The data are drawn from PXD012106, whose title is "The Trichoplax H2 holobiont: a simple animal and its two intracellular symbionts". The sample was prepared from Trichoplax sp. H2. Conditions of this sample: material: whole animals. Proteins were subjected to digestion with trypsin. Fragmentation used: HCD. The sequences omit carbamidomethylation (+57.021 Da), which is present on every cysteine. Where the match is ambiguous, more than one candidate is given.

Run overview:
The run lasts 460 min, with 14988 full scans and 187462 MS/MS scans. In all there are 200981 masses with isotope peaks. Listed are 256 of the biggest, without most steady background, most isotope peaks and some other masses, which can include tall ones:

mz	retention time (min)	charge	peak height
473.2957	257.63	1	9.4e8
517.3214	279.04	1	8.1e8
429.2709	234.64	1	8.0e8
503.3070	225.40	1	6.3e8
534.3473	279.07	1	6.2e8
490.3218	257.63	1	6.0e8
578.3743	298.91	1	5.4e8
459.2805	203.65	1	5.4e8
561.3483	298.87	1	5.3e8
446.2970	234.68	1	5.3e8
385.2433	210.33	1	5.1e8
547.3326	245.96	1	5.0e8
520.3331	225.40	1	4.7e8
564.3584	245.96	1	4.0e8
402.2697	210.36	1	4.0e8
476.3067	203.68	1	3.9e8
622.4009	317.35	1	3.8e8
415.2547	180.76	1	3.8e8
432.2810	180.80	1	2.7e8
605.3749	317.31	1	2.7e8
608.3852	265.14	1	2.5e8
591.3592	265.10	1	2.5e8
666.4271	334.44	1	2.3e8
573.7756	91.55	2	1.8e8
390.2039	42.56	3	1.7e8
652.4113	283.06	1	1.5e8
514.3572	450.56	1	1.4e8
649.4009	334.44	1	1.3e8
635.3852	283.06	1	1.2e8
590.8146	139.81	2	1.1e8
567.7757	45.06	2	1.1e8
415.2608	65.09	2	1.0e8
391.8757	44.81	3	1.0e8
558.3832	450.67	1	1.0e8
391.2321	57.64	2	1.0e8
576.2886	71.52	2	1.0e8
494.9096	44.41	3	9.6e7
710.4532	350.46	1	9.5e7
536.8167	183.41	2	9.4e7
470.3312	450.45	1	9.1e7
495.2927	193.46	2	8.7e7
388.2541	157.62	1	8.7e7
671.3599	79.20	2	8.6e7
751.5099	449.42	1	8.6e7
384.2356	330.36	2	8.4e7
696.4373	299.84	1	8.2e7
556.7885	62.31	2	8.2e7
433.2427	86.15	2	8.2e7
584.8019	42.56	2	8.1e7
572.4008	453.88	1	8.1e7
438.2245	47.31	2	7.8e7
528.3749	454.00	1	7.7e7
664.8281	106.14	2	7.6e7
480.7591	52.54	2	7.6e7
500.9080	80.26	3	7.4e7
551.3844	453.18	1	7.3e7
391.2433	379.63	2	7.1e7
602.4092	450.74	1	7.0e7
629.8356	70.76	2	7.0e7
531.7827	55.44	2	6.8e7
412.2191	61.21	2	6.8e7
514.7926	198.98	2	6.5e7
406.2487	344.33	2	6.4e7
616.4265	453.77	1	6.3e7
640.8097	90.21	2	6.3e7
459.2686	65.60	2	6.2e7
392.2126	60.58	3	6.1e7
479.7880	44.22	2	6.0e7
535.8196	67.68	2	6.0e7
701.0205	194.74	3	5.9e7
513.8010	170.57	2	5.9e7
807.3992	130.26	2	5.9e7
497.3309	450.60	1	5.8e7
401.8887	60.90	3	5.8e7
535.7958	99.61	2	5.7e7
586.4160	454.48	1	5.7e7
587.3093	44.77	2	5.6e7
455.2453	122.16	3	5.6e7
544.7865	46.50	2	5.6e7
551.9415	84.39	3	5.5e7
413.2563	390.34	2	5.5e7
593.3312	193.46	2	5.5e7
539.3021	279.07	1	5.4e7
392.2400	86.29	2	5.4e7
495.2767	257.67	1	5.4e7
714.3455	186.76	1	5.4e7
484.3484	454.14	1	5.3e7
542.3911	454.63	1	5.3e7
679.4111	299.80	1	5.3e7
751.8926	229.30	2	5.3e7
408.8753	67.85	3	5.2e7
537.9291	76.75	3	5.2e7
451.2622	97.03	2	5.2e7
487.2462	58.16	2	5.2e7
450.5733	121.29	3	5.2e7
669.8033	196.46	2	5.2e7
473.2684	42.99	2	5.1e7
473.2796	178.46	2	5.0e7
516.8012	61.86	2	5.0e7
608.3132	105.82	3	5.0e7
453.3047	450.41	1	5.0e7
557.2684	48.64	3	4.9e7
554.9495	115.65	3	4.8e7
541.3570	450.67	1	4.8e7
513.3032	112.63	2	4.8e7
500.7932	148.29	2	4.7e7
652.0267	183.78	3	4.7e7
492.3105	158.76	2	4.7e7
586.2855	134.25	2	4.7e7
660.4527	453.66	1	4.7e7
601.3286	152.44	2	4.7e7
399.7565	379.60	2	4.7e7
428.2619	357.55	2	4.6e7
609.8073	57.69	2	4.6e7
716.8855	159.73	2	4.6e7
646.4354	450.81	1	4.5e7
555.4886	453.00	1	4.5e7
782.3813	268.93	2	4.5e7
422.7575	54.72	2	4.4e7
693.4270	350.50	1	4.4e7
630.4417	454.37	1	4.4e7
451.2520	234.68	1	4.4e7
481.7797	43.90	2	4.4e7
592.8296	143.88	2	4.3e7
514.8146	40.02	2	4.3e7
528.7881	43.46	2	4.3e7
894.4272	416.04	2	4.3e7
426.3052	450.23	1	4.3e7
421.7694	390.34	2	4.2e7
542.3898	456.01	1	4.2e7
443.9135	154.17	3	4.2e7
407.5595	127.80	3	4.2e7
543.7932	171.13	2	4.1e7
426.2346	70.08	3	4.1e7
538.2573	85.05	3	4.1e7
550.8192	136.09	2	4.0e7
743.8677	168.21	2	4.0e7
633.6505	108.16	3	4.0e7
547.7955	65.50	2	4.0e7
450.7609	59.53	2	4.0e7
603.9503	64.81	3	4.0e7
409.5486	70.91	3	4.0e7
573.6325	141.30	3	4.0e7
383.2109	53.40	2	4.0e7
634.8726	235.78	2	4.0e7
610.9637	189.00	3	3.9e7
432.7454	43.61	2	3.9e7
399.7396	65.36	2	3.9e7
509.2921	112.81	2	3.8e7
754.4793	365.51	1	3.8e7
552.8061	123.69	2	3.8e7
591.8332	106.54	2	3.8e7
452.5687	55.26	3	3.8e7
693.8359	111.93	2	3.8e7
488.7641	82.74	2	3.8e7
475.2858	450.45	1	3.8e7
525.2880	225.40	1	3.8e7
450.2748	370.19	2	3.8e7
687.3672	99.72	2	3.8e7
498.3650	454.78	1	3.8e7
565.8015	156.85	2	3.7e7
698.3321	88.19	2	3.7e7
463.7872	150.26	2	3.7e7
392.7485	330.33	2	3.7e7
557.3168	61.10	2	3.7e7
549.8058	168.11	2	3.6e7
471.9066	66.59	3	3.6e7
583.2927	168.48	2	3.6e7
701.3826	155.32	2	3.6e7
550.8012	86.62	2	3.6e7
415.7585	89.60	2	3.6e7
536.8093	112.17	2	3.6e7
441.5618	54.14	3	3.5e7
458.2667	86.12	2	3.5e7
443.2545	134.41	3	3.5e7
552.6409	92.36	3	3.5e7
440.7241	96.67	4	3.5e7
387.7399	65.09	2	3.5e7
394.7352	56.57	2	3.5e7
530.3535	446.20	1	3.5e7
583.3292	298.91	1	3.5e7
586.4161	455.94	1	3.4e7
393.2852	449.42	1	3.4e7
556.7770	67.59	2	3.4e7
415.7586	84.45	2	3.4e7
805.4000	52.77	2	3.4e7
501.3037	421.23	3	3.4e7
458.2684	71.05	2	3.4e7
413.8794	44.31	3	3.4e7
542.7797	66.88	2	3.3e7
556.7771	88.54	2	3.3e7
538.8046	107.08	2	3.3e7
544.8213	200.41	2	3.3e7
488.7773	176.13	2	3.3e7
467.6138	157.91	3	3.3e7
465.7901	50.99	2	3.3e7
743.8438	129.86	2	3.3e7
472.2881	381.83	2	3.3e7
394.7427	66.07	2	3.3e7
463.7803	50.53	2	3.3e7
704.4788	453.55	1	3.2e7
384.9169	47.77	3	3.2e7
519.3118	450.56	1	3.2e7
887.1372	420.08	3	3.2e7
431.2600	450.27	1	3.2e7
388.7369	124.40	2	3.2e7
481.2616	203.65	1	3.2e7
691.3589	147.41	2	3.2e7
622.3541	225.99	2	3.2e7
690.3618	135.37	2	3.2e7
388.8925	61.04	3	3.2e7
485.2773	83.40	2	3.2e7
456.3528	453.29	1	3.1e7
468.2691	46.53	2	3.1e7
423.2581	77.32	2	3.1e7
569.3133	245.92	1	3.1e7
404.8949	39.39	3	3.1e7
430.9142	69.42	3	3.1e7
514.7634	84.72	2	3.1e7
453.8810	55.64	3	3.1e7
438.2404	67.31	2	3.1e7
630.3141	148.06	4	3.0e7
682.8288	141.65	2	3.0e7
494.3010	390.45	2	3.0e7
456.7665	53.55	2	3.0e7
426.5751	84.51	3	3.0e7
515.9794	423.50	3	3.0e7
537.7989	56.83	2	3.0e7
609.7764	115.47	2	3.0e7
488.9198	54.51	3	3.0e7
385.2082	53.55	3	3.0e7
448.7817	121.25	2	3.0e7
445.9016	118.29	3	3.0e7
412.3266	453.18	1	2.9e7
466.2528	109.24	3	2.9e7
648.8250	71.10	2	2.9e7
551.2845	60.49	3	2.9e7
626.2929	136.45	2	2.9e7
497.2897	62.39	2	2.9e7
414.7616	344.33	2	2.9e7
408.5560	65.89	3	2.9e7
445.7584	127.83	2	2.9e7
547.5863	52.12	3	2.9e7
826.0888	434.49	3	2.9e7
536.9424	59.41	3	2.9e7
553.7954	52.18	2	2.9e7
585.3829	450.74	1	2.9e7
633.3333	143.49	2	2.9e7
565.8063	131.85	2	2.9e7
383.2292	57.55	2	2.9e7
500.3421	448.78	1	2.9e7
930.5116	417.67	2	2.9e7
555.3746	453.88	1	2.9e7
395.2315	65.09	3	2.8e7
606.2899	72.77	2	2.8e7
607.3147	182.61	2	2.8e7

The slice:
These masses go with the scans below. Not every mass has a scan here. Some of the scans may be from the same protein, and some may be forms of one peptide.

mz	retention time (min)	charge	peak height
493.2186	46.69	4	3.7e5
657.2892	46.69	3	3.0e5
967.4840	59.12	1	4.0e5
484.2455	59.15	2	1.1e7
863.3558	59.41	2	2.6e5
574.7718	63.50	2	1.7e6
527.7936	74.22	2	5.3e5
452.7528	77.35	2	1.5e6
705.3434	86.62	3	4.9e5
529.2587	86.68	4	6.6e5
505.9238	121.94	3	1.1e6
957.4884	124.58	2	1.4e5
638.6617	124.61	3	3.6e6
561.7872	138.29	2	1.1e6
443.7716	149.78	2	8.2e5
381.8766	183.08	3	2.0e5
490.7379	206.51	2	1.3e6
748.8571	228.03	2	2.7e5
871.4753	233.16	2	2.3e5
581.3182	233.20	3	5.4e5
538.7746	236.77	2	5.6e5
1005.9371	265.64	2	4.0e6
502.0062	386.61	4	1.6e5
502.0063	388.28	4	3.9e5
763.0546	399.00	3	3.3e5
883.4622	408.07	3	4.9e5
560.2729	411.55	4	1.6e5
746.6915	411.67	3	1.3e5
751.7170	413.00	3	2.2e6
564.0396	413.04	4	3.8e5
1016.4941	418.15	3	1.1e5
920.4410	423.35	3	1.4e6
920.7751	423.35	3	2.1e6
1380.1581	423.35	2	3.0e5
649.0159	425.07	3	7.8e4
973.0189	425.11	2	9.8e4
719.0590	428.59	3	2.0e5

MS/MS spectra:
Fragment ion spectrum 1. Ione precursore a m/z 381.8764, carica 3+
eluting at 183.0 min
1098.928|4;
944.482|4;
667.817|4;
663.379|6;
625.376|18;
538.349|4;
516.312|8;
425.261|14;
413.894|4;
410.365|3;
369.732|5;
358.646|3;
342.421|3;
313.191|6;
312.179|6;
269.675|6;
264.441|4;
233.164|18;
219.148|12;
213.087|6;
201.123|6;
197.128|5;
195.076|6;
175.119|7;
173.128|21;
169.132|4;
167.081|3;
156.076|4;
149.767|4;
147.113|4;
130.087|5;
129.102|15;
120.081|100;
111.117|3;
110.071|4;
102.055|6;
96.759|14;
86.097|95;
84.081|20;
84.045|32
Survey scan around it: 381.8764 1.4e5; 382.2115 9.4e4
Best hit: EEFLSLIRH
Estimated confidence: 99%
Other candidates: none close
Protein: GTP cyclohydrolase 1 (TRIADDRAFT_19344, B3RJS9, Trichoplax adhaerens)
Identified fragments:
y1 156.076
y2 312.179
y3 425.261
y4 538.349
y4++ 269.675
y5 625.376
y5++ 313.191
y6++ 369.732
a1 102.055
internal LS-CO 173.128
internal LS 201.123
Imm-E-H2O 84.045
Imm-L/I 86.097
Imm-H 110.071
Imm-F 120.081

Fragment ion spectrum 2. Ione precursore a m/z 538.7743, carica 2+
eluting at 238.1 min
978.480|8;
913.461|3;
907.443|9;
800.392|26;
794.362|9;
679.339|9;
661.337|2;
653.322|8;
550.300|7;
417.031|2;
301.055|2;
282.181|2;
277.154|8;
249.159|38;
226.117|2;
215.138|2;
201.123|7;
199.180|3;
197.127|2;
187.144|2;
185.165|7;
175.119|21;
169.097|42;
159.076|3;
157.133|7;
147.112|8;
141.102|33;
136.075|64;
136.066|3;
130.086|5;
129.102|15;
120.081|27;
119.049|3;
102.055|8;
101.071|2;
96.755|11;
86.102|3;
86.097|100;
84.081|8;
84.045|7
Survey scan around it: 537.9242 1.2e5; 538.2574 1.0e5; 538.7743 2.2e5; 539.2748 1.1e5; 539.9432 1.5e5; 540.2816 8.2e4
Best hit: YLFDYLSR
Estimated confidence: 95%
Other candidates: none close
Protein: Eukaryotic translation initiation factor 3 subunit E (TRIADDRAFT_50473, B3S263, Trichoplax adhaerens)
Identified fragments:
y1 175.119
y5 653.322
y6 800.392
b2 277.154
a2 249.159
internal LS 201.123
Imm-L/I 86.097
Imm-F 120.081
Imm-Y 136.075

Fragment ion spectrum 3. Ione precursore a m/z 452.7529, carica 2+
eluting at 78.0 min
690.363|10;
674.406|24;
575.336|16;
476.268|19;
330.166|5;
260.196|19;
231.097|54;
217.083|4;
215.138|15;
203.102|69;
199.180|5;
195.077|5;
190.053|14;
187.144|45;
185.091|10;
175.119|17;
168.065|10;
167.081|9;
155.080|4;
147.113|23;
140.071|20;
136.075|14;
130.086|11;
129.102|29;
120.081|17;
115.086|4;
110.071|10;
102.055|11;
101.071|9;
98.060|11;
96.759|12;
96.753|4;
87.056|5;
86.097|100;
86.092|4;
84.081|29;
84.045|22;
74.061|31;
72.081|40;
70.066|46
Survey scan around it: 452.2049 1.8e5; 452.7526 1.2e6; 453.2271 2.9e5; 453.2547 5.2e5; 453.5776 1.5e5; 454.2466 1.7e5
Best hit: TEVVSELK
Estimated confidence: 99%
Other candidates: none close
Protein: Eukaryotic translation initiation factor 3 subunit E (TRIADDRAFT_50473, B3S263, Trichoplax adhaerens)
Identified fragments:
y1 147.113
y2 260.196
y4 476.268
y5 575.336
y6 674.406
b2 231.097
b3 330.166
y1-H2O 129.102
y1-NH3 130.086
a1 74.061
a2 203.102
internal SE 217.083
Imm-V 72.081
Imm-E-H2O 84.045
Imm-K-NH3 84.081
Imm-L/I 86.097
Imm-E 102.055

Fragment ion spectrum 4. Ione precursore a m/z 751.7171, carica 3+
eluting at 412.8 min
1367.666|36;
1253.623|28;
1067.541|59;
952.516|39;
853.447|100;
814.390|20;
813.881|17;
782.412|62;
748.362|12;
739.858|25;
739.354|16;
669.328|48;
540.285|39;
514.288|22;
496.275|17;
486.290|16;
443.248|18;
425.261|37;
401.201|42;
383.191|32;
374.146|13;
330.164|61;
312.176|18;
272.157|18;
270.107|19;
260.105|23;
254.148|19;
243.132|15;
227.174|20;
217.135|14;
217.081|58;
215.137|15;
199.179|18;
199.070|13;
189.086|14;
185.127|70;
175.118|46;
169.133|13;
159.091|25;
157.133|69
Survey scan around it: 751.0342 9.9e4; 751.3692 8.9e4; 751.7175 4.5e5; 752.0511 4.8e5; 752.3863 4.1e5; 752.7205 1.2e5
Best hit: LASEILMQNWDVALEDLHR
Estimated confidence: 99%
Other candidates: none close
Protein: Eukaryotic translation initiation factor 3 subunit E (TRIADDRAFT_50473, B3S263, Trichoplax adhaerens)
Identified fragments:
y1 175.118
y2 312.176
y3 425.261
y4 540.285
y5 669.328
y6 782.412
y7 853.447
y8 952.516
y9 1067.541
y10 1253.623
y11 1367.666
y12++ 748.362
y13++ 813.881
b2 185.127
b3 272.157
b4 401.201
b5 514.288
y12-H2O++ 739.354
y12-NH3++ 739.858
b3-H2O 254.148
b4-H2O 383.191
b5-H2O 496.275
a2 157.133
a5 486.290
internal SE-CO 189.086
internal SE-H2O 199.070
internal IL-CO 199.179
internal EI-CO 215.137
internal SE 217.081
internal IL 227.174
internal EI 243.132
internal MQ 260.105
internal SEI 330.164
internal MQN 374.146
internal SEIL 443.248
Imm-W 159.091
y13++ isotope 814.390

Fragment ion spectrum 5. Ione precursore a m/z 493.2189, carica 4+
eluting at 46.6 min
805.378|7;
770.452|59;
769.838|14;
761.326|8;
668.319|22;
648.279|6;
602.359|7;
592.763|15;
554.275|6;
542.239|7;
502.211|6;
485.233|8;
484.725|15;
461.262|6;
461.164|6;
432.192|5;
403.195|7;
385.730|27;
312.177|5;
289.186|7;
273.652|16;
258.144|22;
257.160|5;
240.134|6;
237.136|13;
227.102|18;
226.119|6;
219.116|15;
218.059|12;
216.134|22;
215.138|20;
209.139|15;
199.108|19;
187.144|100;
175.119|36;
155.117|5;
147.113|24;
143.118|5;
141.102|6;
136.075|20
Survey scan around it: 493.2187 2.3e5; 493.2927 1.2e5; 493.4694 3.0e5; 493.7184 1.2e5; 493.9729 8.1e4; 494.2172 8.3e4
Best hit: TLGCPEQTDYHNQNHR
Estimated confidence: 99%
Other candidates: none close
Protein: Metallo-beta-lactamase domain-containing protein (TRIADDRAFT_54858, B3RT69, Trichoplax adhaerens)
Identified fragments:
y1 175.119
y2 312.177
y4 554.275
y5 668.319
y6 805.378
y6++ 403.195
y7++ 484.725
y8++ 542.239
y9++ 592.763
y12++ 769.838
b2 215.138
b4 432.192
y10-NH3++ 648.279
y12-NH3++ 761.326
a2 187.144
internal PE-CO 199.108
internal GC 218.059
internal PE 227.102
Imm-Y 136.075

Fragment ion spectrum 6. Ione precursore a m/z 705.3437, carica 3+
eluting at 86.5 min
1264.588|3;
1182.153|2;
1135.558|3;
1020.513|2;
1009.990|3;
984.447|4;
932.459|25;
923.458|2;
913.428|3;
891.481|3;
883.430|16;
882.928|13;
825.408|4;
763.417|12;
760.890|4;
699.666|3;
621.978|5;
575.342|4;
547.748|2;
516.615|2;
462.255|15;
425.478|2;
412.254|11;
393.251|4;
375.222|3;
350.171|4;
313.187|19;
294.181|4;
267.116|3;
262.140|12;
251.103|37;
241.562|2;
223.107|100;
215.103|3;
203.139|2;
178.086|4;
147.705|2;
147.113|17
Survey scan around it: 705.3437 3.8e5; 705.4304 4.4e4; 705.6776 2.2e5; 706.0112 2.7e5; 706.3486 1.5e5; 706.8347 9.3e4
Best hit: SYVDEKKEDEQSTLSIDK
Estimated confidence: 99%
Other candidates: none close
Protein: GTP cyclohydrolase 1 (TRIADDRAFT_19344, B3RJS9, Trichoplax adhaerens)
Identified fragments:
y1 147.113
y2 262.140
y3 375.222
y4 462.255
y5 575.342
y7 763.417
y8 891.481
y9 1020.513
y10 1135.558
y11 1264.588
y13++ 760.890
y14++ 825.408
y15++ 882.928
y16++ 932.459
y16+++ 621.978
b2 251.103
b3 350.171
b9++ 547.748
b17++ 984.447
y16-H2O++ 923.458
a2 223.107
prec-NH3+++ 699.666
internal VD 215.103
y15++ isotope 883.430

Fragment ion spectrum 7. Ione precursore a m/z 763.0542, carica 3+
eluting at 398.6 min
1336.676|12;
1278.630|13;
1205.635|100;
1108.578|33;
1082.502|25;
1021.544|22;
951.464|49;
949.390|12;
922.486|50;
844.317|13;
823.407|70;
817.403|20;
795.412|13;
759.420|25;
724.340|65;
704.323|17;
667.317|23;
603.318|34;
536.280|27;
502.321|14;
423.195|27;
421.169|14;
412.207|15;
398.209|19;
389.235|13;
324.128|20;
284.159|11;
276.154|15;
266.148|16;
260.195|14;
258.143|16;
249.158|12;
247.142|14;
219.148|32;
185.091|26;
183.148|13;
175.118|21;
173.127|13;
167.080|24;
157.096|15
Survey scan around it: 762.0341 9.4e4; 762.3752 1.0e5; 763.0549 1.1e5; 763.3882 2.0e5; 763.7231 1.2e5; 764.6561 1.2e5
Best hit: EGHVIMGVQMPSVYEQIIEK
Estimated confidence: 95%
Other candidates: none close
Protein: Eukaryotic translation initiation factor 3 subunit E (TRIADDRAFT_50473, B3S263, Trichoplax adhaerens)
Identified fragments:
y2 276.154
y3 389.235
y4 502.321
y6 759.420
y7 922.486
y8 1021.544
y9 1108.578
y10 1205.635
y10++ 603.318
y11 1336.676
b3 324.128
b4 423.195
b5 536.280
b6 667.317
b7 724.340
b8 823.407
b8++ 412.207
b9 951.464
b10 1082.502
y2-H2O 258.143
a8 795.412
internal GV 157.096
internal PS-H2O 167.080
internal PS 185.091
internal PSV-H2O 266.148
internal PSV 284.159
internal YEQ 421.169
internal PSVYEQ 704.323

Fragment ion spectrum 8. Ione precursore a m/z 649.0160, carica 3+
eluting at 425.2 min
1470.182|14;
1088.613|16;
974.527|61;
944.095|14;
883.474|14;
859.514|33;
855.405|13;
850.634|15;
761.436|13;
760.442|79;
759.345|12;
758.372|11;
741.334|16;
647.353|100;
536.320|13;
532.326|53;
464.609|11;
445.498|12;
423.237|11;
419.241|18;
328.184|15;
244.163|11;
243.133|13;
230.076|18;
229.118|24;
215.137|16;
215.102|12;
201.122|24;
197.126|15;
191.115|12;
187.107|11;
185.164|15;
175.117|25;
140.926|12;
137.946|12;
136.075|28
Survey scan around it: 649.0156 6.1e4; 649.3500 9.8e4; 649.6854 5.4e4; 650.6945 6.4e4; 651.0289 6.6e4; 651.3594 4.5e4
Best hit: EINDSVTVIDVLDLMIR
Estimated confidence: 99%
Other candidates: none close
Protein: Rho-GAP domain-containing protein (TRIADDRAFT_60097, B3S7A6, Trichoplax adhaerens)
Identified fragments:
y1 175.117
y3 419.241
y4 532.326
y5 647.353
y6 760.442
y7 859.514
y8 974.527
b2 243.133
b7 759.345
b7-H2O 741.334
a2 215.137
internal SV 187.107
internal VT 201.122
internal DV 215.102
internal ID 229.118
internal ND 230.076
internal VID 328.184

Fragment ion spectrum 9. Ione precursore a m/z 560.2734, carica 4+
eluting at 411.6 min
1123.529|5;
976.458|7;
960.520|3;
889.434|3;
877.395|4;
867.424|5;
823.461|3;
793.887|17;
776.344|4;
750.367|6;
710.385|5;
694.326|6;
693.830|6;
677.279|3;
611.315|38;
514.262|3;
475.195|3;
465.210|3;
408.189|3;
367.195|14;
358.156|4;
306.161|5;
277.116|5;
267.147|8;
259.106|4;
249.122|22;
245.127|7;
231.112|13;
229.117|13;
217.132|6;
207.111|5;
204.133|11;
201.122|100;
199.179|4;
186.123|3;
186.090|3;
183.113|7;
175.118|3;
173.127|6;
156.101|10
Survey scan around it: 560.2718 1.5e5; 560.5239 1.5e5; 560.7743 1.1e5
Best hit: DIEFFSLCEHHLVPFYGK
Estimated confidence: 99%
Other candidates: none close
Protein: GTP cyclohydrolase 1 (TRIADDRAFT_19344, B3RJS9, Trichoplax adhaerens)
Identified fragments:
y2 204.133
y3 367.195
y4 514.262
y5 611.315
y5++ 306.161
y6 710.385
y7 823.461
y8 960.520
y11++ 693.830
y12++ 750.367
y13++ 793.887
y14++ 867.424
b2 229.117
b3 358.156
y2-H2O 186.123
y4-NH3++ 249.122
a2 201.122
internal PF-CO 217.132
internal PF 245.127
internal EF-H2O 259.106
internal EF 277.116
internal PFY 408.189
internal PFYG 465.210
y11++ isotope 694.326

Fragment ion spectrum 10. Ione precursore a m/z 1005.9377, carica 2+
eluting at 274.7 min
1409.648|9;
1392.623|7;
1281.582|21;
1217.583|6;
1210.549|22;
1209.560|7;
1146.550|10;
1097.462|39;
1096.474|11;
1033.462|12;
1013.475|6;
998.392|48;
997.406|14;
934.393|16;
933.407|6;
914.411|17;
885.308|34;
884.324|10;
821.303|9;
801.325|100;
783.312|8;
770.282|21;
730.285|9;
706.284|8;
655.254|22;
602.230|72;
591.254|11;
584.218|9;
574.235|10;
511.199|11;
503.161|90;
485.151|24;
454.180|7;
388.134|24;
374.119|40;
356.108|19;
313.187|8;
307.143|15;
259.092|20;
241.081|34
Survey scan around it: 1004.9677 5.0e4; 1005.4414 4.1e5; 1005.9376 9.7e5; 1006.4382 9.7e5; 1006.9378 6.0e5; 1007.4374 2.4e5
Best hit: no peptide assigned

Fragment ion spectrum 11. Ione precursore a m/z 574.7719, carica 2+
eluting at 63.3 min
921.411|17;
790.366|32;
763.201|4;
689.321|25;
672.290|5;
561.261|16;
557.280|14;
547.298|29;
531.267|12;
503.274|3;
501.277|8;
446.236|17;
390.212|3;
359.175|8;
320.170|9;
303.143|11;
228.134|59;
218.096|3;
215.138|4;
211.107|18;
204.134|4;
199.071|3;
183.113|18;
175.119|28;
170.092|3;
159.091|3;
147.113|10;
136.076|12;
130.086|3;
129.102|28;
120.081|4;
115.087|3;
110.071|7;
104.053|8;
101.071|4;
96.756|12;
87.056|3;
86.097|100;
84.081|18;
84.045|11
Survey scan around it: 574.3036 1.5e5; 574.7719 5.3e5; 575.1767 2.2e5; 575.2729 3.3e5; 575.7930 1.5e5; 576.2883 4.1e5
Best hit: LNMTQDAAER
Estimated confidence: 99%
Other candidates: none close
Protein: Eukaryotic translation initiation factor 3 subunit E (TRIADDRAFT_50473, B3S263, Trichoplax adhaerens)
Identified fragments:
y1 175.119
y4 446.236
y5 561.261
y6 689.321
y7 790.366
y8 921.411
b2 228.134
b3 359.175
y6-NH3 672.290
b2-NH3 211.107
Imm-E-H2O 84.045
Imm-L/I 86.097
Imm-N 87.056
Imm-Q 101.071
Imm-M 104.053

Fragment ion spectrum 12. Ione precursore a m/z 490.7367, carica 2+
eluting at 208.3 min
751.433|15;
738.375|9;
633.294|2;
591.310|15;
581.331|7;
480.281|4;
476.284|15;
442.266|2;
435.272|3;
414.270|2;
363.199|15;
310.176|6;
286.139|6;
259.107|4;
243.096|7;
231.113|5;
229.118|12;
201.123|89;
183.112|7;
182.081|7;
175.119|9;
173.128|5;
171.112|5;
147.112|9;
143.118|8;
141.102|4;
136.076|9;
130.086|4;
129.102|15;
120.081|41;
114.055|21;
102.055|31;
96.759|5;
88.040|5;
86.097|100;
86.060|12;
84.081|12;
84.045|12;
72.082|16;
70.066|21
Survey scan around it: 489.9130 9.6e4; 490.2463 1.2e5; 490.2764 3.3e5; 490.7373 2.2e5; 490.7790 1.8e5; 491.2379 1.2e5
Best hit: [Acetyl]-AEFDLSTR
Estimated confidence: 99%
Other candidates: none close
Protein: Eukaryotic translation initiation factor 3 subunit E (TRIADDRAFT_50473, B3S263, Trichoplax adhaerens)
Identified fragments:
y1 175.119
y3 363.199
y4 476.284
y5 591.310
y6 738.375
b1 114.055
b2 243.096
a1 86.060
internal LS-CO 173.128
internal LS-H2O 183.112
internal LS 201.123
Imm-E-H2O 84.045
Imm-L/I 86.097
Imm-D 88.040
Imm-E 102.055
Imm-F 120.081
Probably mixed in: DLGLTGLYK [z=2] - y1 147.112, b2 229.118, b3 286.139, y2 310.176, y4 480.281, y5 581.331, y7 751.433

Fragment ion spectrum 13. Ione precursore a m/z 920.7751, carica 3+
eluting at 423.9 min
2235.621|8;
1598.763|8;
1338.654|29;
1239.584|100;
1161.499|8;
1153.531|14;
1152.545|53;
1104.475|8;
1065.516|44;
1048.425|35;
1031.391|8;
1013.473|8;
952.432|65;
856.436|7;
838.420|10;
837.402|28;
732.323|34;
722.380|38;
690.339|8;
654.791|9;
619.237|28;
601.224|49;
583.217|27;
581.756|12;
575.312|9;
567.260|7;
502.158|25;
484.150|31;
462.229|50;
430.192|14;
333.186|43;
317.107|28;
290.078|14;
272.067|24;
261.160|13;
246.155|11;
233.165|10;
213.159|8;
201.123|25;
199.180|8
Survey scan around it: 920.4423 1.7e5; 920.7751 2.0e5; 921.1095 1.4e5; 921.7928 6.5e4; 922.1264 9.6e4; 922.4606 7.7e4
Best hit: ECETVISNDIFLVSSLDDFIESAR picked at isotope +1
Estimated confidence: 99%
Other candidates: none close
Protein: Eukaryotic translation initiation factor 3 subunit E (TRIADDRAFT_50473, B3S263, Trichoplax adhaerens)
Identified fragments:
y2 246.155
y3 333.186
y4 462.229
y5 575.312
y6 722.380
y7 837.402
y8 952.432
y9 1065.516
y10 1152.545
y11 1239.584
y12 1338.654
y15++ 856.436
b2 290.078
b5 619.237
b6 732.323
b9 1048.425
b10 1161.499
b2-H2O 272.067
b4-H2O 502.158
b5-H2O 601.224
b9-NH3 1031.391
internal TV 201.123
internal VI 213.159
internal IF-CO 233.165
internal IF 261.160
internal SND 317.107
internal ISND 430.192

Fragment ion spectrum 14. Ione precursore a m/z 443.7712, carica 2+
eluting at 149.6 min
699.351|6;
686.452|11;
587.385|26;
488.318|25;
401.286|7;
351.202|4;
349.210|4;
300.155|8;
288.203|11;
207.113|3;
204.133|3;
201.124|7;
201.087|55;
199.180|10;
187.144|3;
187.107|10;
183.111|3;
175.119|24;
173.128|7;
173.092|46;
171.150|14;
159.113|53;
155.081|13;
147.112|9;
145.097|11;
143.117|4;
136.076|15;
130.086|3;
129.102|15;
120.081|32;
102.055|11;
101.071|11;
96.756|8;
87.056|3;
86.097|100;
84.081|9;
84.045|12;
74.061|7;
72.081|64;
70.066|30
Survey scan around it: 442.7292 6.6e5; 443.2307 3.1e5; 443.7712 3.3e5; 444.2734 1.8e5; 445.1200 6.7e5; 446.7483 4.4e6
Best hit: AEVVSLLR
Estimated confidence: 99%
Other candidates: none close
Protein: Metallo-beta-lactamase domain-containing protein (TRIADDRAFT_54858, B3RT69, Trichoplax adhaerens)
Identified fragments:
y1 175.119
y2 288.203
y3 401.286
y4 488.318
y5 587.385
y6 686.452
b2 201.087
b3 300.155
a2 173.092
internal VS-CO 159.113
internal SL-CO 173.128
internal SL-H2O 183.111
internal VS 187.107
internal SL 201.124
Imm-V 72.081
Imm-E-H2O 84.045
Imm-L/I 86.097
Imm-E 102.055

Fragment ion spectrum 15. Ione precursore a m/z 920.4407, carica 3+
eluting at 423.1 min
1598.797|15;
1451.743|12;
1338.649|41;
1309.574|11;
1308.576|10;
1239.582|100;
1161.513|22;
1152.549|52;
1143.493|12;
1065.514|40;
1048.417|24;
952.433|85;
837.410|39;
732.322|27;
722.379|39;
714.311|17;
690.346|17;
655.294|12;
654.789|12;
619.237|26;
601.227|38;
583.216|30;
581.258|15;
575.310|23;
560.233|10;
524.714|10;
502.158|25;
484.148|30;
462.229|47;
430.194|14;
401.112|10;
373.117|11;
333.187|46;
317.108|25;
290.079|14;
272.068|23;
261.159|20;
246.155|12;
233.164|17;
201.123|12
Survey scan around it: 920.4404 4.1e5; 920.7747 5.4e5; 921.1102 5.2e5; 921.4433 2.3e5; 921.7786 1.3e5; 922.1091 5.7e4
Best hit: ECETVISNDIFLVSSLDDFIESAR
Estimated confidence: 99%
Other candidates: none close
Protein: Eukaryotic translation initiation factor 3 subunit E (TRIADDRAFT_50473, B3S263, Trichoplax adhaerens)
Identified fragments:
y2 246.155
y3 333.187
y4 462.229
y5 575.310
y6 722.379
y7 837.410
y8 952.433
y9 1065.514
y10 1152.549
y11 1239.582
y12 1338.649
y13 1451.743
y14 1598.797
b2 290.079
b5 619.237
b6 732.322
b9 1048.417
b10 1161.513
b11 1308.576
b2-H2O 272.068
b3-H2O 401.112
b4-H2O 502.158
b5-H2O 601.227
b6-H2O 714.311
b10-H2O 1143.493
internal TV 201.123
internal IF-CO 233.164
internal IF 261.159
internal SND 317.108
internal ISND 430.194
b11 isotope 1309.574

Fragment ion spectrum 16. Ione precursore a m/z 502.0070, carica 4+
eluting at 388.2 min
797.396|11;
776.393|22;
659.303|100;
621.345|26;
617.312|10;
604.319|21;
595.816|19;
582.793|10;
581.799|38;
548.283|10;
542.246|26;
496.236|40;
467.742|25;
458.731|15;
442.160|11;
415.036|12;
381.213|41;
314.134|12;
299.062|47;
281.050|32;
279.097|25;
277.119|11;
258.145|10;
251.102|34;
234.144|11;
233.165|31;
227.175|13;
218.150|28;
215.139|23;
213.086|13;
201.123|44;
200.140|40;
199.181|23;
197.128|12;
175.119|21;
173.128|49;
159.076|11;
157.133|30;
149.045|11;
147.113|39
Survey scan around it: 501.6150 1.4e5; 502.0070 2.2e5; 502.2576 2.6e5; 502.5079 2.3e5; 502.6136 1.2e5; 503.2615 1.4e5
Best hit: KHNIQPDTLDALYDYAK
Estimated confidence: 99%
Other candidates: none close
Protein: Eukaryotic translation initiation factor 3 subunit E (TRIADDRAFT_50473, B3S263, Trichoplax adhaerens)
Identified fragments:
y1 147.113
y2 218.150
y3 381.213
y4 496.236
y5 659.303
b5 621.345
b8++ 467.742
b10++ 581.799
b11++ 617.312
y2-H2O 200.140
y2-NH3 201.123
b5-NH3 604.319
b8-H2O++ 458.731
internal TL-H2O 197.128
internal PD 213.086
internal TL 215.139
internal YD-CO 251.102
internal YD 279.097
internal PDT 314.134
internal YDY 442.160
internal PDTLD 542.246

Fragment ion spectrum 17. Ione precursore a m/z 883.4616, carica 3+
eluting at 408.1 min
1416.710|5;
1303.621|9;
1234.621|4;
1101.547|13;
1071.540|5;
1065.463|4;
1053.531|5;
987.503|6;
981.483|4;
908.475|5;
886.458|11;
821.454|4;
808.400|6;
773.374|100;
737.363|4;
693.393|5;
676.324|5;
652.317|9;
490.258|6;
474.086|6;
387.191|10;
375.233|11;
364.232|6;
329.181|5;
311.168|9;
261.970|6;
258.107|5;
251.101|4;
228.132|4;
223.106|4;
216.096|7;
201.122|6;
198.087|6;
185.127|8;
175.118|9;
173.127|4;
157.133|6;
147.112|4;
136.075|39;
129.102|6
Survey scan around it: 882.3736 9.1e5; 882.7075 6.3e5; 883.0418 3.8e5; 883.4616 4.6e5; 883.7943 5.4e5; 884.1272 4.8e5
Best hit: ILHSLEQSYYSILNTIPGEDVTR
Estimated confidence: 90%
Other candidates: none close
Protein: GTP cyclohydrolase 1 (TRIADDRAFT_19344, B3RJS9, Trichoplax adhaerens)
Identified fragments:
y1 175.118
y3 375.233
y4 490.258
y6 676.324
y7 773.374
y7++ 387.191
y8 886.458
y9 987.503
y10 1101.547
b3 364.232
b6 693.393
b7 821.454
b8 908.475
b9 1071.540
b9-H2O 1053.531
b11-H2O 1303.621
b11-H2O++ 652.317
b12-H2O 1416.710
internal SL-CO 173.127
internal QS-H2O 198.087
internal SL 201.122
internal QS 216.096
internal SY-CO 223.106
internal LN 228.132
internal SY 251.101
internal EQ 258.107
internal LNT-H2O 311.168
internal LNT 329.181
Imm-Y 136.075

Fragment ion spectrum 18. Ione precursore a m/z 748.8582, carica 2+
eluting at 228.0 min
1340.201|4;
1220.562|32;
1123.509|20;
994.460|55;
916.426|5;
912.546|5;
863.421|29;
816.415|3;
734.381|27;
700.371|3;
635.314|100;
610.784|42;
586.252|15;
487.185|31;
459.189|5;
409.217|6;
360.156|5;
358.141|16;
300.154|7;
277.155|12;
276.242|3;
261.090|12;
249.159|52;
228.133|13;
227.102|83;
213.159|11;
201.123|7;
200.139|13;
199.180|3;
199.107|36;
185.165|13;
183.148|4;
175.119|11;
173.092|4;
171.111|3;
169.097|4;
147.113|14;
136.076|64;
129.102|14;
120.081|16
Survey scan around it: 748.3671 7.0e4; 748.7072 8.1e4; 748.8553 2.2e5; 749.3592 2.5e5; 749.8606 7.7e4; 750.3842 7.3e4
Best hit: LYPEMEVPESFR
Estimated confidence: 99%
Other candidates: none close
Protein: Eukaryotic translation initiation factor 3 subunit E (TRIADDRAFT_50473, B3S263, Trichoplax adhaerens)
Identified fragments:
y1 175.119
y3 409.217
y5 635.314
y6 734.381
y7 863.421
y8 994.460
y9 1123.509
y10 1220.562
y10++ 610.784
b2 277.155
a2 249.159
internal PE-CO 199.107
internal PE 227.102
internal EM 261.090
internal PEM 358.141
internal MEV 360.156
internal PEME 487.185
internal PEMEV 586.252
Imm-F 120.081
Imm-Y 136.076

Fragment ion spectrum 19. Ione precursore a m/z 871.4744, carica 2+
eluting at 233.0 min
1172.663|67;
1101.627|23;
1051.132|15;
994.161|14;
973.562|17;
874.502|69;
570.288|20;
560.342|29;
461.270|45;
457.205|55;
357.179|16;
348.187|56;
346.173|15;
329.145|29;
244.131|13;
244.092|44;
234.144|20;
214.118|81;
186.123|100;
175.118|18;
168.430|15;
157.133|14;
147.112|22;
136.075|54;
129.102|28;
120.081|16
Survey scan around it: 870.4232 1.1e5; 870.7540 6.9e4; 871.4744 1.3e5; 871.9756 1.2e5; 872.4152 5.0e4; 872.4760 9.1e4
Best hit: NVDQIAQVSNIVINSK
Estimated confidence: 99%
Other candidates: none close
Protein: GTP cyclohydrolase 1 (TRIADDRAFT_19344, B3RJS9, Trichoplax adhaerens)
Identified fragments:
y1 147.112
y2 234.144
y3 348.187
y4 461.270
y5 560.342
y8 874.502
y9 973.562
y10 1101.627
y11 1172.663
b2 214.118
b3 329.145
b4 457.205
b5 570.288
y1-H2O 129.102
a2 186.123
internal DQ 244.092
internal DQI 357.179

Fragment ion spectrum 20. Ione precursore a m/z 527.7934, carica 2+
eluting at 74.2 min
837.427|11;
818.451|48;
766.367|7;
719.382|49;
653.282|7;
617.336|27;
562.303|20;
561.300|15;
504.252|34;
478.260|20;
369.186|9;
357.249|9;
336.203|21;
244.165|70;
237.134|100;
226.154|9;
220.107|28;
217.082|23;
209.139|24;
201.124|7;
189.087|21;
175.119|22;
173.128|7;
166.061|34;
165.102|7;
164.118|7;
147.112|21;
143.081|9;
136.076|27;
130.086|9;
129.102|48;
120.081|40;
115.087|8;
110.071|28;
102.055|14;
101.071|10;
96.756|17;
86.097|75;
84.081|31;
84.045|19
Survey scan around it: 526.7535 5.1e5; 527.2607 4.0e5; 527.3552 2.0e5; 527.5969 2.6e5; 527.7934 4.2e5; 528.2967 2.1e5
Best hit: VHVGYLPNR
Estimated confidence: 99%
Other candidates: none close
Protein: GTP cyclohydrolase 1 (TRIADDRAFT_19344, B3RJS9, Trichoplax adhaerens)
Identified fragments:
y1 175.119
y6 719.382
y7 818.451
y8++ 478.260
b2 237.134
b3 336.203
y3-NH3 369.186
a2 209.139
Imm-L/I 86.097
Imm-H 110.071
Imm-Y 136.076

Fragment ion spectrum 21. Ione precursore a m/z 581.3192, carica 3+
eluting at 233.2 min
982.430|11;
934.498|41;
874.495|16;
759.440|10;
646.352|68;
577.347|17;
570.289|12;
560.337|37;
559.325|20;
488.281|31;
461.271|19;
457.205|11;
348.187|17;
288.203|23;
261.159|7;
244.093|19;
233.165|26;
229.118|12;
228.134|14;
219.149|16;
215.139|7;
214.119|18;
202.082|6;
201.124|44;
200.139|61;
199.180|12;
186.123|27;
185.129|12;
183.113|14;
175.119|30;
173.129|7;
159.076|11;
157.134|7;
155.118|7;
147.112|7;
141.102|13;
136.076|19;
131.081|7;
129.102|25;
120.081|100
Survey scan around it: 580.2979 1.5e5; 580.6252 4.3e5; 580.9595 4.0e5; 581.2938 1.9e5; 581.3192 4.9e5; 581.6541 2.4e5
The same neutral mass as scan 19, in a different charge state and at about the same time. The peaks in common include that scan's b2, b4, b5, y1, y3, y4, y5 and y8.
Best hit: NVDQIAQVSNIVINSK
Estimated confidence: 99%
Other candidates: none close
Protein: GTP cyclohydrolase 1 (TRIADDRAFT_19344, B3RJS9, Trichoplax adhaerens)
Identified fragments:
y1 147.112
y3 348.187
y4 461.271
y5 560.337
y8 874.495
b2 214.119
b4 457.205
b5 570.289
y1-H2O 129.102
a2 186.123

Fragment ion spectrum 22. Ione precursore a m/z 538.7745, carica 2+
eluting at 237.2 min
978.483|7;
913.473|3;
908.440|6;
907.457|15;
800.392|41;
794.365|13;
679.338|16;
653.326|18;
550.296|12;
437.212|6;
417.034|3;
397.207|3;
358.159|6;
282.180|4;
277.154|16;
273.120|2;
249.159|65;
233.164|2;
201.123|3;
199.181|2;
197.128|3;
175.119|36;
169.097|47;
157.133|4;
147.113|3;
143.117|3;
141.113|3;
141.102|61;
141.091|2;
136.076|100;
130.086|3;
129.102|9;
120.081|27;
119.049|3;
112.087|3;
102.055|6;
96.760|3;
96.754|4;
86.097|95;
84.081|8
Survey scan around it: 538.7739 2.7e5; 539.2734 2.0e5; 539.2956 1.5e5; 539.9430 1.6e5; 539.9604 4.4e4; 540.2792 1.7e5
Same precursor as scan 2. Recurring here: scan 2's b2, y1, y5 and y6.
Best hit: YLFDYLSR
Estimated confidence: 98%
Other candidates: none close
Protein: Eukaryotic translation initiation factor 3 subunit E (TRIADDRAFT_50473, B3S263, Trichoplax adhaerens)
Identified fragments:
y1 175.119
y5 653.326
y6 800.392
y7 913.473
b2 277.154
a2 249.159
internal LS 201.123
Imm-L/I 86.097
Imm-R-NH3 112.087
Imm-F 120.081
Imm-Y 136.076

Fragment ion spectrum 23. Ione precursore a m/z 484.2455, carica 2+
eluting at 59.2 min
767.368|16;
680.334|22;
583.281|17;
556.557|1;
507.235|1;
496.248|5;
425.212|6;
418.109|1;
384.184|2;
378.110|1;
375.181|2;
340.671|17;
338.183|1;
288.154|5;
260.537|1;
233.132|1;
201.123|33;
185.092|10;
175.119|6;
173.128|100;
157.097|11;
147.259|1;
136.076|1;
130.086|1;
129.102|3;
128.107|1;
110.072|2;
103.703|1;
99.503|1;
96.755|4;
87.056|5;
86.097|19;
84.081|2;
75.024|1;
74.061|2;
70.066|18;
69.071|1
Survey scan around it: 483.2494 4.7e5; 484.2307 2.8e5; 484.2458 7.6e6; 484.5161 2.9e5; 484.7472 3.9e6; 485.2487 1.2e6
Best hit: SLSSPSFSR
Estimated confidence: 99%
Other candidates: none close
Protein: CHAT domain-containing protein (TRIADDRAFT_61609, B3SBG4, Trichoplax adhaerens)
Identified fragments:
y1 175.119
y4 496.248
y6 680.334
y6++ 340.671
y7 767.368
y7++ 384.184
b2 201.123
b3 288.154
b4 375.181
a2 173.128
internal SP-CO 157.097
internal SP 185.092
Imm-P 70.066
Imm-L/I 86.097

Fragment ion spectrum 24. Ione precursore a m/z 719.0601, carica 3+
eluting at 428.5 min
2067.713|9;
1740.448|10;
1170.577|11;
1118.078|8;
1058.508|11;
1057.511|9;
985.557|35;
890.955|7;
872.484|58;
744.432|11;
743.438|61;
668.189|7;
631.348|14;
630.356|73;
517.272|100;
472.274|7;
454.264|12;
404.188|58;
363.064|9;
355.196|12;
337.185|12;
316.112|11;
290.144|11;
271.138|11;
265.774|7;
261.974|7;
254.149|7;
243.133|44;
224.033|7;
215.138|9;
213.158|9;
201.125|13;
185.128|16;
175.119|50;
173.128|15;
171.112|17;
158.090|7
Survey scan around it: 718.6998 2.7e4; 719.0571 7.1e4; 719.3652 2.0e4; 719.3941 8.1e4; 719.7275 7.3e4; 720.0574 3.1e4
Best hit: AVTTVNGVAEDILELLLNDR
Estimated confidence: 99%
Other candidates: none close
Protein: Rho-GAP domain-containing protein (TRIADDRAFT_60097, B3S7A6, Trichoplax adhaerens)
Identified fragments:
y1 175.119
y2 290.144
y3 404.188
y4 517.272
y5 630.356
y6 743.438
y7 872.484
y8 985.557
b2 171.112
b5 472.274
b11 1057.511
y1-NH3 158.090
b3-H2O 254.149
b4-H2O 355.196
b5-H2O 454.264
internal VT-CO 173.128
internal VT 201.125
internal LE-CO 215.138
internal LE 243.133
internal VNG 271.138
internal AED 316.112
b11 isotope 1058.508

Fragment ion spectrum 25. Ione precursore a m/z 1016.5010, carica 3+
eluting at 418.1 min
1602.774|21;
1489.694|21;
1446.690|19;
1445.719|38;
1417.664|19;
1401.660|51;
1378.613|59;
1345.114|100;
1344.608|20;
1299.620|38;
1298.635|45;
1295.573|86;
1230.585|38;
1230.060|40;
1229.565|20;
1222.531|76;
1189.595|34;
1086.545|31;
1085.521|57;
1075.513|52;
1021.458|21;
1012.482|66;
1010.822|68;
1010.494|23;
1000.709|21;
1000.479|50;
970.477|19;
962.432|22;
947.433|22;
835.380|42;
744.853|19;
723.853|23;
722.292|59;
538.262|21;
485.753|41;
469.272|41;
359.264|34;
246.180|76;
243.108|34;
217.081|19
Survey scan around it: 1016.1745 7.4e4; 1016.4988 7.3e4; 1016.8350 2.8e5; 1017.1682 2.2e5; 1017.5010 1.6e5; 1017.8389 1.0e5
Best hit: GYRDNLNELINDALFN[Deamidated]VDHDEMVIVK
Estimated confidence: 65%
Other candidates: GYRDNLNELINDALFNVDHDEMVIVK picked at isotope +1 (10%); GYRDNLNELIN[Deamidated]DALFNVDHDEMVIVK (5%)
Protein: GTP cyclohydrolase 1 (TRIADDRAFT_19344, B3RJS9, Trichoplax adhaerens), if the peptide is right
Identified fragments for the first candidate:
y2 246.180
y3 359.264
y8++ 485.753
y9 1085.521
y11 1299.620
y12 1446.690
y12++ 723.853
b8 962.432
b9 1075.513
b9++ 538.262
b12 1417.664
b13++ 744.853
b21++ 1230.060
b22++ 1295.573
b23++ 1345.114
b24++ 1401.660
prec-H2O+++ 1010.494
prec-NH3+++ 1010.822

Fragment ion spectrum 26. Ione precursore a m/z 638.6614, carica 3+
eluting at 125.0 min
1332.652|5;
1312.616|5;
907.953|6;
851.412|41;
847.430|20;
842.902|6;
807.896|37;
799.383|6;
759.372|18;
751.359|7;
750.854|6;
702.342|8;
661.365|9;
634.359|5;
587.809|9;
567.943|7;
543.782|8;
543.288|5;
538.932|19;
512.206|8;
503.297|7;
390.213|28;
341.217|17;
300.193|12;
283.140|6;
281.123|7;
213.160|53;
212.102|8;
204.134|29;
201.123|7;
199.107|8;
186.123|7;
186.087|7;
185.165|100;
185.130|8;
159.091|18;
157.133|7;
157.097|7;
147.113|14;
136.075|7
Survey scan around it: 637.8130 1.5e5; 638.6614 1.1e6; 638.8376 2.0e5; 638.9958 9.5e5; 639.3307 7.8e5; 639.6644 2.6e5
Best hit: VLSPNANDQKGESALWGK
Estimated confidence: 99%
Other candidates: none close
Protein: Eukaryotic translation initiation factor 3 subunit E (TRIADDRAFT_50473, B3S263, Trichoplax adhaerens)
Identified fragments:
y1 147.113
y2 204.134
y3 390.213
y4 503.297
y6 661.365
y8 847.430
y12 1332.652
y13++ 702.342
y14++ 759.372
y15++ 807.896
y15+++ 538.932
y16++ 851.412
y16+++ 567.943
y17++ 907.953
b2 213.160
b3 300.193
y2-H2O 186.123
y10-H2O++ 543.288
y10-NH3++ 543.782
y14-NH3++ 750.854
y15-NH3++ 799.383
y16-NH3++ 842.902
a2 185.165
internal AL-CO 157.133
internal AL 185.130
internal NA 186.087
internal LS 201.123
internal PN 212.102
internal PNA 283.140
internal PNAND 512.206
Imm-W 159.091
y14-NH3++ isotope 751.359

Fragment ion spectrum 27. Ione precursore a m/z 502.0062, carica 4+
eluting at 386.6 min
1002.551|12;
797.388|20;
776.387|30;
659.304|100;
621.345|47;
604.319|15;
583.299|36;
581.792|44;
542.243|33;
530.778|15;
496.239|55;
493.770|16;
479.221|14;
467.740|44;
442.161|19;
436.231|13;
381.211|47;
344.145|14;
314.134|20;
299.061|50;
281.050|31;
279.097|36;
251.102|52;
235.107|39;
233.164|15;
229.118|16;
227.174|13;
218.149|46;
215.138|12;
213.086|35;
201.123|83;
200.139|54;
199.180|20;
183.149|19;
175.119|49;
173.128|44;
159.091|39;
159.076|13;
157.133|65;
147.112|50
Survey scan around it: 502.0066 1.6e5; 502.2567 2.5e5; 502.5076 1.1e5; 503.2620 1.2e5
Same precursor as scan 16, but 2 min earlier. Shared peaks include that scan's b5, b8++, b10++, y1, y2, y3, y4 and y5.
Best hit: KHNIQPDTLDALYDYAK
Estimated confidence: 99%
Other candidates: none close
Protein: Eukaryotic translation initiation factor 3 subunit E (TRIADDRAFT_50473, B3S263, Trichoplax adhaerens)
Identified fragments:
y1 147.112
y2 218.149
y3 381.211
y4 496.239
y5 659.304
b5 621.345
b8++ 467.740
b10++ 581.792
y2-H2O 200.139
y2-NH3 201.123
b5-NH3 604.319
internal PDT 314.134
internal YDY 442.161
internal PDTLD 542.243

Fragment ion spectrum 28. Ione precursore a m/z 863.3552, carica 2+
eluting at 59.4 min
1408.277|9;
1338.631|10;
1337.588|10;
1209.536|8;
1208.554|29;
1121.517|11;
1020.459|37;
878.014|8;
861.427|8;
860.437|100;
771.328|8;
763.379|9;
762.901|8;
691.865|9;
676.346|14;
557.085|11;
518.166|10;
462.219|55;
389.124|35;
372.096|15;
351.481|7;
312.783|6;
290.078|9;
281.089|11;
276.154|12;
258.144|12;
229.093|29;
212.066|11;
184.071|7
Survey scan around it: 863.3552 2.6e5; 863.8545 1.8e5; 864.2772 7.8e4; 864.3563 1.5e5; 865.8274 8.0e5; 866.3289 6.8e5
Best hit: NNCESTCPSTIGEEK
Estimated confidence: 99%
Other candidates: none close
Protein: Metallo-beta-lactamase domain-containing protein (TRIADDRAFT_54858, B3RT69, Trichoplax adhaerens)
Identified fragments:
y2 276.154
y4 462.219
y6 676.346
y7 763.379
y8 860.437
y9 1020.459
y10 1121.517
y11 1208.554
y12 1337.588
b2 229.093
b3 389.124
b4 518.166
y2-H2O 258.144
b2-NH3 212.066
b3-NH3 372.096
internal CE 290.078

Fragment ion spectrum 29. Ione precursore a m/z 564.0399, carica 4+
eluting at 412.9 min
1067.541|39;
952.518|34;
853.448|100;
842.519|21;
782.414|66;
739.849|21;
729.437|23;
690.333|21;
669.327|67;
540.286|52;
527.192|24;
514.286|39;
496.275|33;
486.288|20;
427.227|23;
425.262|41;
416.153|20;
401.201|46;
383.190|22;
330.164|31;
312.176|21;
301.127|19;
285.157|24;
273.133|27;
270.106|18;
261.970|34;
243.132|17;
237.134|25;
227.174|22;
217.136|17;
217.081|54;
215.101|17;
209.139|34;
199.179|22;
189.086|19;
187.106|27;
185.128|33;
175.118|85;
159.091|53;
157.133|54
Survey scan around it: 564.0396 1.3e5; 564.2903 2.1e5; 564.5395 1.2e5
The same neutral mass as scan 4, at another charge and at about the same time. Recurring here: that scan's y2, y3, y4, y5, y6, y7, y8 and y9.
Best hit: LASEILMQNWDVALEDLHR
Estimated confidence: 99%
Other candidates: none close
Protein: Eukaryotic translation initiation factor 3 subunit E (TRIADDRAFT_50473, B3S263, Trichoplax adhaerens)
Identified fragments:
y1 175.118
y2 312.176
y3 425.262
y4 540.286
y5 669.327
y6 782.414
y7 853.448
y7++ 427.227
y7+++ 285.157
y8 952.518
y9 1067.541
y17+++ 690.333
b2 185.128
b4 401.201
b5 514.286
y12-NH3++ 739.849
b4-H2O 383.190
b5-H2O 496.275
a2 157.133
a5 486.288
internal DV-CO 187.106
internal SE-CO 189.086
internal IL-CO 199.179
internal DV 215.101
internal SE 217.081
internal IL 227.174
internal EI 243.132
internal NW-CO 273.133
internal NW 301.127
internal SEI 330.164
internal NWD 416.153
Imm-W 159.091

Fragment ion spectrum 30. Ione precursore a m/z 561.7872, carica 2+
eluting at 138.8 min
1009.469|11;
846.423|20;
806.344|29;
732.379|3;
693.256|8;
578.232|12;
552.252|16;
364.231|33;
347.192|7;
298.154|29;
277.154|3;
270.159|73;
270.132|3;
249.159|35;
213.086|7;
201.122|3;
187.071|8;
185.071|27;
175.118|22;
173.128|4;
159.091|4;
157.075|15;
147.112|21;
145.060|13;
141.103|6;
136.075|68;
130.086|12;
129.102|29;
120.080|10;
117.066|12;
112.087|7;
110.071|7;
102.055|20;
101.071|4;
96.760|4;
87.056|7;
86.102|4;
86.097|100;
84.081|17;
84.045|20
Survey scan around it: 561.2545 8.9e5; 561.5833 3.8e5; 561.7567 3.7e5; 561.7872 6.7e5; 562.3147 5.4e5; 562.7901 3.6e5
Best hit: IYNEDDILK
Estimated confidence: 98%
Other candidates: none close
Protein: Eukaryotic translation initiation factor 3 subunit E (TRIADDRAFT_50473, B3S263, Trichoplax adhaerens)
Identified fragments:
y1 147.112
y6 732.379
y7 846.423
y8 1009.469
b2 277.154
y1-H2O 129.102
y1-NH3 130.086
a2 249.159
Imm-E-H2O 84.045
Imm-K-NH3 84.081
Imm-L/I 86.097
Imm-N 87.056
Imm-E 102.055
Imm-Y 136.075

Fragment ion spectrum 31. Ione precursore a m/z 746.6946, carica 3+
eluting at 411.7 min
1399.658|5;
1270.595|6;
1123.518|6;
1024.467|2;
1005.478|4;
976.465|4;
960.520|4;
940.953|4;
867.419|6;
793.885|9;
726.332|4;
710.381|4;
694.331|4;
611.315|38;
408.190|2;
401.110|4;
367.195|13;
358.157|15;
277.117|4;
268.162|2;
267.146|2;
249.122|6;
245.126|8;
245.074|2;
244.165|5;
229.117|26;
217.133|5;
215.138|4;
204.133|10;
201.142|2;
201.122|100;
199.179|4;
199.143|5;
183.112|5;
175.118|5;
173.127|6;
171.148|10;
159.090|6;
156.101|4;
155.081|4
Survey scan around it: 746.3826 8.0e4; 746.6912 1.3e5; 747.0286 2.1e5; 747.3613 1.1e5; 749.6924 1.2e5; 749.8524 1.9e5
The same neutral mass as scan 9, in a different charge state and at about the same time. Recurring here: that scan's b3, y2, y3, y5, y6, y8, y13++ and y14++.
Best hit: DIEFFSLCEHHLVPFYGK
Estimated confidence: 99%
Other candidates: none close
Protein: GTP cyclohydrolase 1 (TRIADDRAFT_19344, B3RJS9, Trichoplax adhaerens)
Identified fragments:
y2 204.133
y3 367.195
y5 611.315
y6 710.381
y8 960.520
y13++ 793.885
y14++ 867.419
y15++ 940.953
y16++ 1005.478
b2 229.117
b3 358.157
y4-NH3++ 249.122
a2 201.122
internal PF-CO 217.133
internal PF 245.126
internal EF 277.117
internal PFY 408.190

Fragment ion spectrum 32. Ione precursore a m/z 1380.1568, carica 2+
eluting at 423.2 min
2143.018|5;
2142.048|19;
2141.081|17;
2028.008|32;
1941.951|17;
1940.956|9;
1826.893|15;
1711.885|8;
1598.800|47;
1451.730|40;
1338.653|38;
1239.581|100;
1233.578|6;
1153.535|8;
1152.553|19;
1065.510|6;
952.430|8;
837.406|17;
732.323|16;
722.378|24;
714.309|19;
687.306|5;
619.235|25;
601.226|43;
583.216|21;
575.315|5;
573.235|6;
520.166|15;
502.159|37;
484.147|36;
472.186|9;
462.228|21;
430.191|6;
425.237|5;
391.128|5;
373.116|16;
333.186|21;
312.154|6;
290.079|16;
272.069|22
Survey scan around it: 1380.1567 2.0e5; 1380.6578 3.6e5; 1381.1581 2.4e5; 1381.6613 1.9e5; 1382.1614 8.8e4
Same neutral mass as scan 15, at another charge and at about the same time. Shared peaks include scan 15's y7, y8, y9, y10, y11, y12, y13 and y14.
Best hit: ECETVISNDIFLVSSLDDFIESAR
Estimated confidence: 95%
Other candidates: none close
Protein: Eukaryotic translation initiation factor 3 subunit E (TRIADDRAFT_50473, B3S263, Trichoplax adhaerens)
Identified fragments:
y3 333.186
y4 462.228
y5 575.315
y6 722.378
y7 837.406
y8 952.430
y9 1065.510
y10 1152.553
y11 1239.581
y12 1338.653
y13 1451.730
y14 1598.800
y15 1711.885
y16 1826.893
y17 1940.956
y18 2028.008
y19 2141.081
b2 290.079
b4 520.166
b5 619.235
b6 732.323
b2-H2O 272.069
b4-H2O 502.159
b5-H2O 601.226
b6-H2O 714.309
a3 391.128
internal ISND 430.191
y17 isotope 1941.951

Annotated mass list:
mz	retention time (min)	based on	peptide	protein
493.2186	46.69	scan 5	TLGCPEQTDYHNQNHR	Metallo-beta-lactamase domain-containing protein (B3RT69)
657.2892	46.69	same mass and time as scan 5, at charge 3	TLGCPEQTDYHNQNHR	Metallo-beta-lactamase domain-containing protein (B3RT69)
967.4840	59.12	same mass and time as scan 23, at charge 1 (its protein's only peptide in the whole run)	SLSSPSFSR	CHAT domain-containing protein (B3SBG4) (rests on one peptide)
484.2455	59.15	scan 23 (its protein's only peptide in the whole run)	SLSSPSFSR	CHAT domain-containing protein (B3SBG4) (rests on one peptide)
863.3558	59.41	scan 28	NNCESTCPSTIGEEK	Metallo-beta-lactamase domain-containing protein (B3RT69)
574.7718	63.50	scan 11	LNMTQDAAER	Eukaryotic translation initiation factor 3 subunit E (B3S263)
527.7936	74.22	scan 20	VHVGYLPNR	GTP cyclohydrolase 1 (B3RJS9)
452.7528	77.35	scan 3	TEVVSELK	Eukaryotic translation initiation factor 3 subunit E (B3S263)
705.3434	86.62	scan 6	SYVDEKKEDEQSTLSIDK	GTP cyclohydrolase 1 (B3RJS9)
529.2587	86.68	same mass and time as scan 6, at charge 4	SYVDEKKEDEQSTLSIDK	GTP cyclohydrolase 1 (B3RJS9)
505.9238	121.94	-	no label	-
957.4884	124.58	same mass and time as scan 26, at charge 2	VLSPNANDQKGESALWGK	Eukaryotic translation initiation factor 3 subunit E (B3S263)
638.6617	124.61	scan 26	VLSPNANDQKGESALWGK	Eukaryotic translation initiation factor 3 subunit E (B3S263)
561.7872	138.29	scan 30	IYNEDDILK	Eukaryotic translation initiation factor 3 subunit E (B3S263)
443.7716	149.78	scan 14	AEVVSLLR	Metallo-beta-lactamase domain-containing protein (B3RT69)
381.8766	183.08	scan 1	EEFLSLIRH	GTP cyclohydrolase 1 (B3RJS9)
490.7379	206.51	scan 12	[Acetyl]-AEFDLSTR	Eukaryotic translation initiation factor 3 subunit E (B3S263)
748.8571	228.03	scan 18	LYPEMEVPESFR	Eukaryotic translation initiation factor 3 subunit E (B3S263)
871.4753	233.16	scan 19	NVDQIAQVSNIVINSK	GTP cyclohydrolase 1 (B3RJS9)
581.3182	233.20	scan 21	NVDQIAQVSNIVINSK	GTP cyclohydrolase 1 (B3RJS9)
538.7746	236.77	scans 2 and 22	YLFDYLSR	Eukaryotic translation initiation factor 3 subunit E (B3S263)
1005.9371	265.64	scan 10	no label	-
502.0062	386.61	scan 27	KHNIQPDTLDALYDYAK	Eukaryotic translation initiation factor 3 subunit E (B3S263)
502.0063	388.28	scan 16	KHNIQPDTLDALYDYAK	Eukaryotic translation initiation factor 3 subunit E (B3S263)
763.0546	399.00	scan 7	EGHVIMGVQMPSVYEQIIEK	Eukaryotic translation initiation factor 3 subunit E (B3S263)
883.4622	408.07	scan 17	ILHSLEQSYYSILNTIPGEDVTR	GTP cyclohydrolase 1 (B3RJS9)
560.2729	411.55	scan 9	DIEFFSLCEHHLVPFYGK	GTP cyclohydrolase 1 (B3RJS9)
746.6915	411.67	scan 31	DIEFFSLCEHHLVPFYGK	GTP cyclohydrolase 1 (B3RJS9)
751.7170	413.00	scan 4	LASEILMQNWDVALEDLHR	Eukaryotic translation initiation factor 3 subunit E (B3S263)
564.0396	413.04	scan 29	LASEILMQNWDVALEDLHR	Eukaryotic translation initiation factor 3 subunit E (B3S263)
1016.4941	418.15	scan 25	GYRDNLNELINDALFN[Deamidated]VDHDEMVIVK (uncertain)	GTP cyclohydrolase 1 (B3RJS9), if the peptide is right
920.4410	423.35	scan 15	ECETVISNDIFLVSSLDDFIESAR	Eukaryotic translation initiation factor 3 subunit E (B3S263)
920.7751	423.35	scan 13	ECETVISNDIFLVSSLDDFIESAR picked at isotope +1	Eukaryotic translation initiation factor 3 subunit E (B3S263)
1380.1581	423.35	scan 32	ECETVISNDIFLVSSLDDFIESAR	Eukaryotic translation initiation factor 3 subunit E (B3S263)
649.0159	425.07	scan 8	EINDSVTVIDVLDLMIR	Rho-GAP domain-containing protein (B3S7A6)
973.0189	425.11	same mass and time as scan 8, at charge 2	EINDSVTVIDVLDLMIR	Rho-GAP domain-containing protein (B3S7A6)
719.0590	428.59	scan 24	AVTTVNGVAEDILELLLNDR	Rho-GAP domain-containing protein (B3S7A6)

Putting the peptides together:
- Scans 1, 6, 9, 17, 19, 20, 21 and 31: 6 peptides of GTP cyclohydrolase 1 (TRIADDRAFT_19344, B3RJS9, Trichoplax adhaerens). These scans cover residues 10-27, 40-55, 60-82, 128-154 and 236-244 of its 244 residues. Scan 25 may belong here too.
- Scans 2, 3, 4, 7, 11, 12, 13, 15, 16, 18, 22, 26, 27, 29, 30 and 32: 11 peptides of Eukaryotic translation initiation factor 3 subunit E (TRIADDRAFT_50473, B3S263, Trichoplax adhaerens). These scans cover residues 2-9, 31-39, 61-72, 76-83, 114-138, 158-194, 316-339, 362-371 and 390-409 of its 443 residues.
- Scans 5, 14 and 28: 3 peptides of Metallo-beta-lactamase domain-containing protein (TRIADDRAFT_54858, B3RT69, Trichoplax adhaerens). These scans cover residues 275-289 and 305-328 of its 337 residues.
- Scans 8 and 24: 2 peptides of Rho-GAP domain-containing protein (TRIADDRAFT_60097, B3S7A6, Trichoplax adhaerens). These scans cover residues 847-863 and 955-974 of its 1124 residues.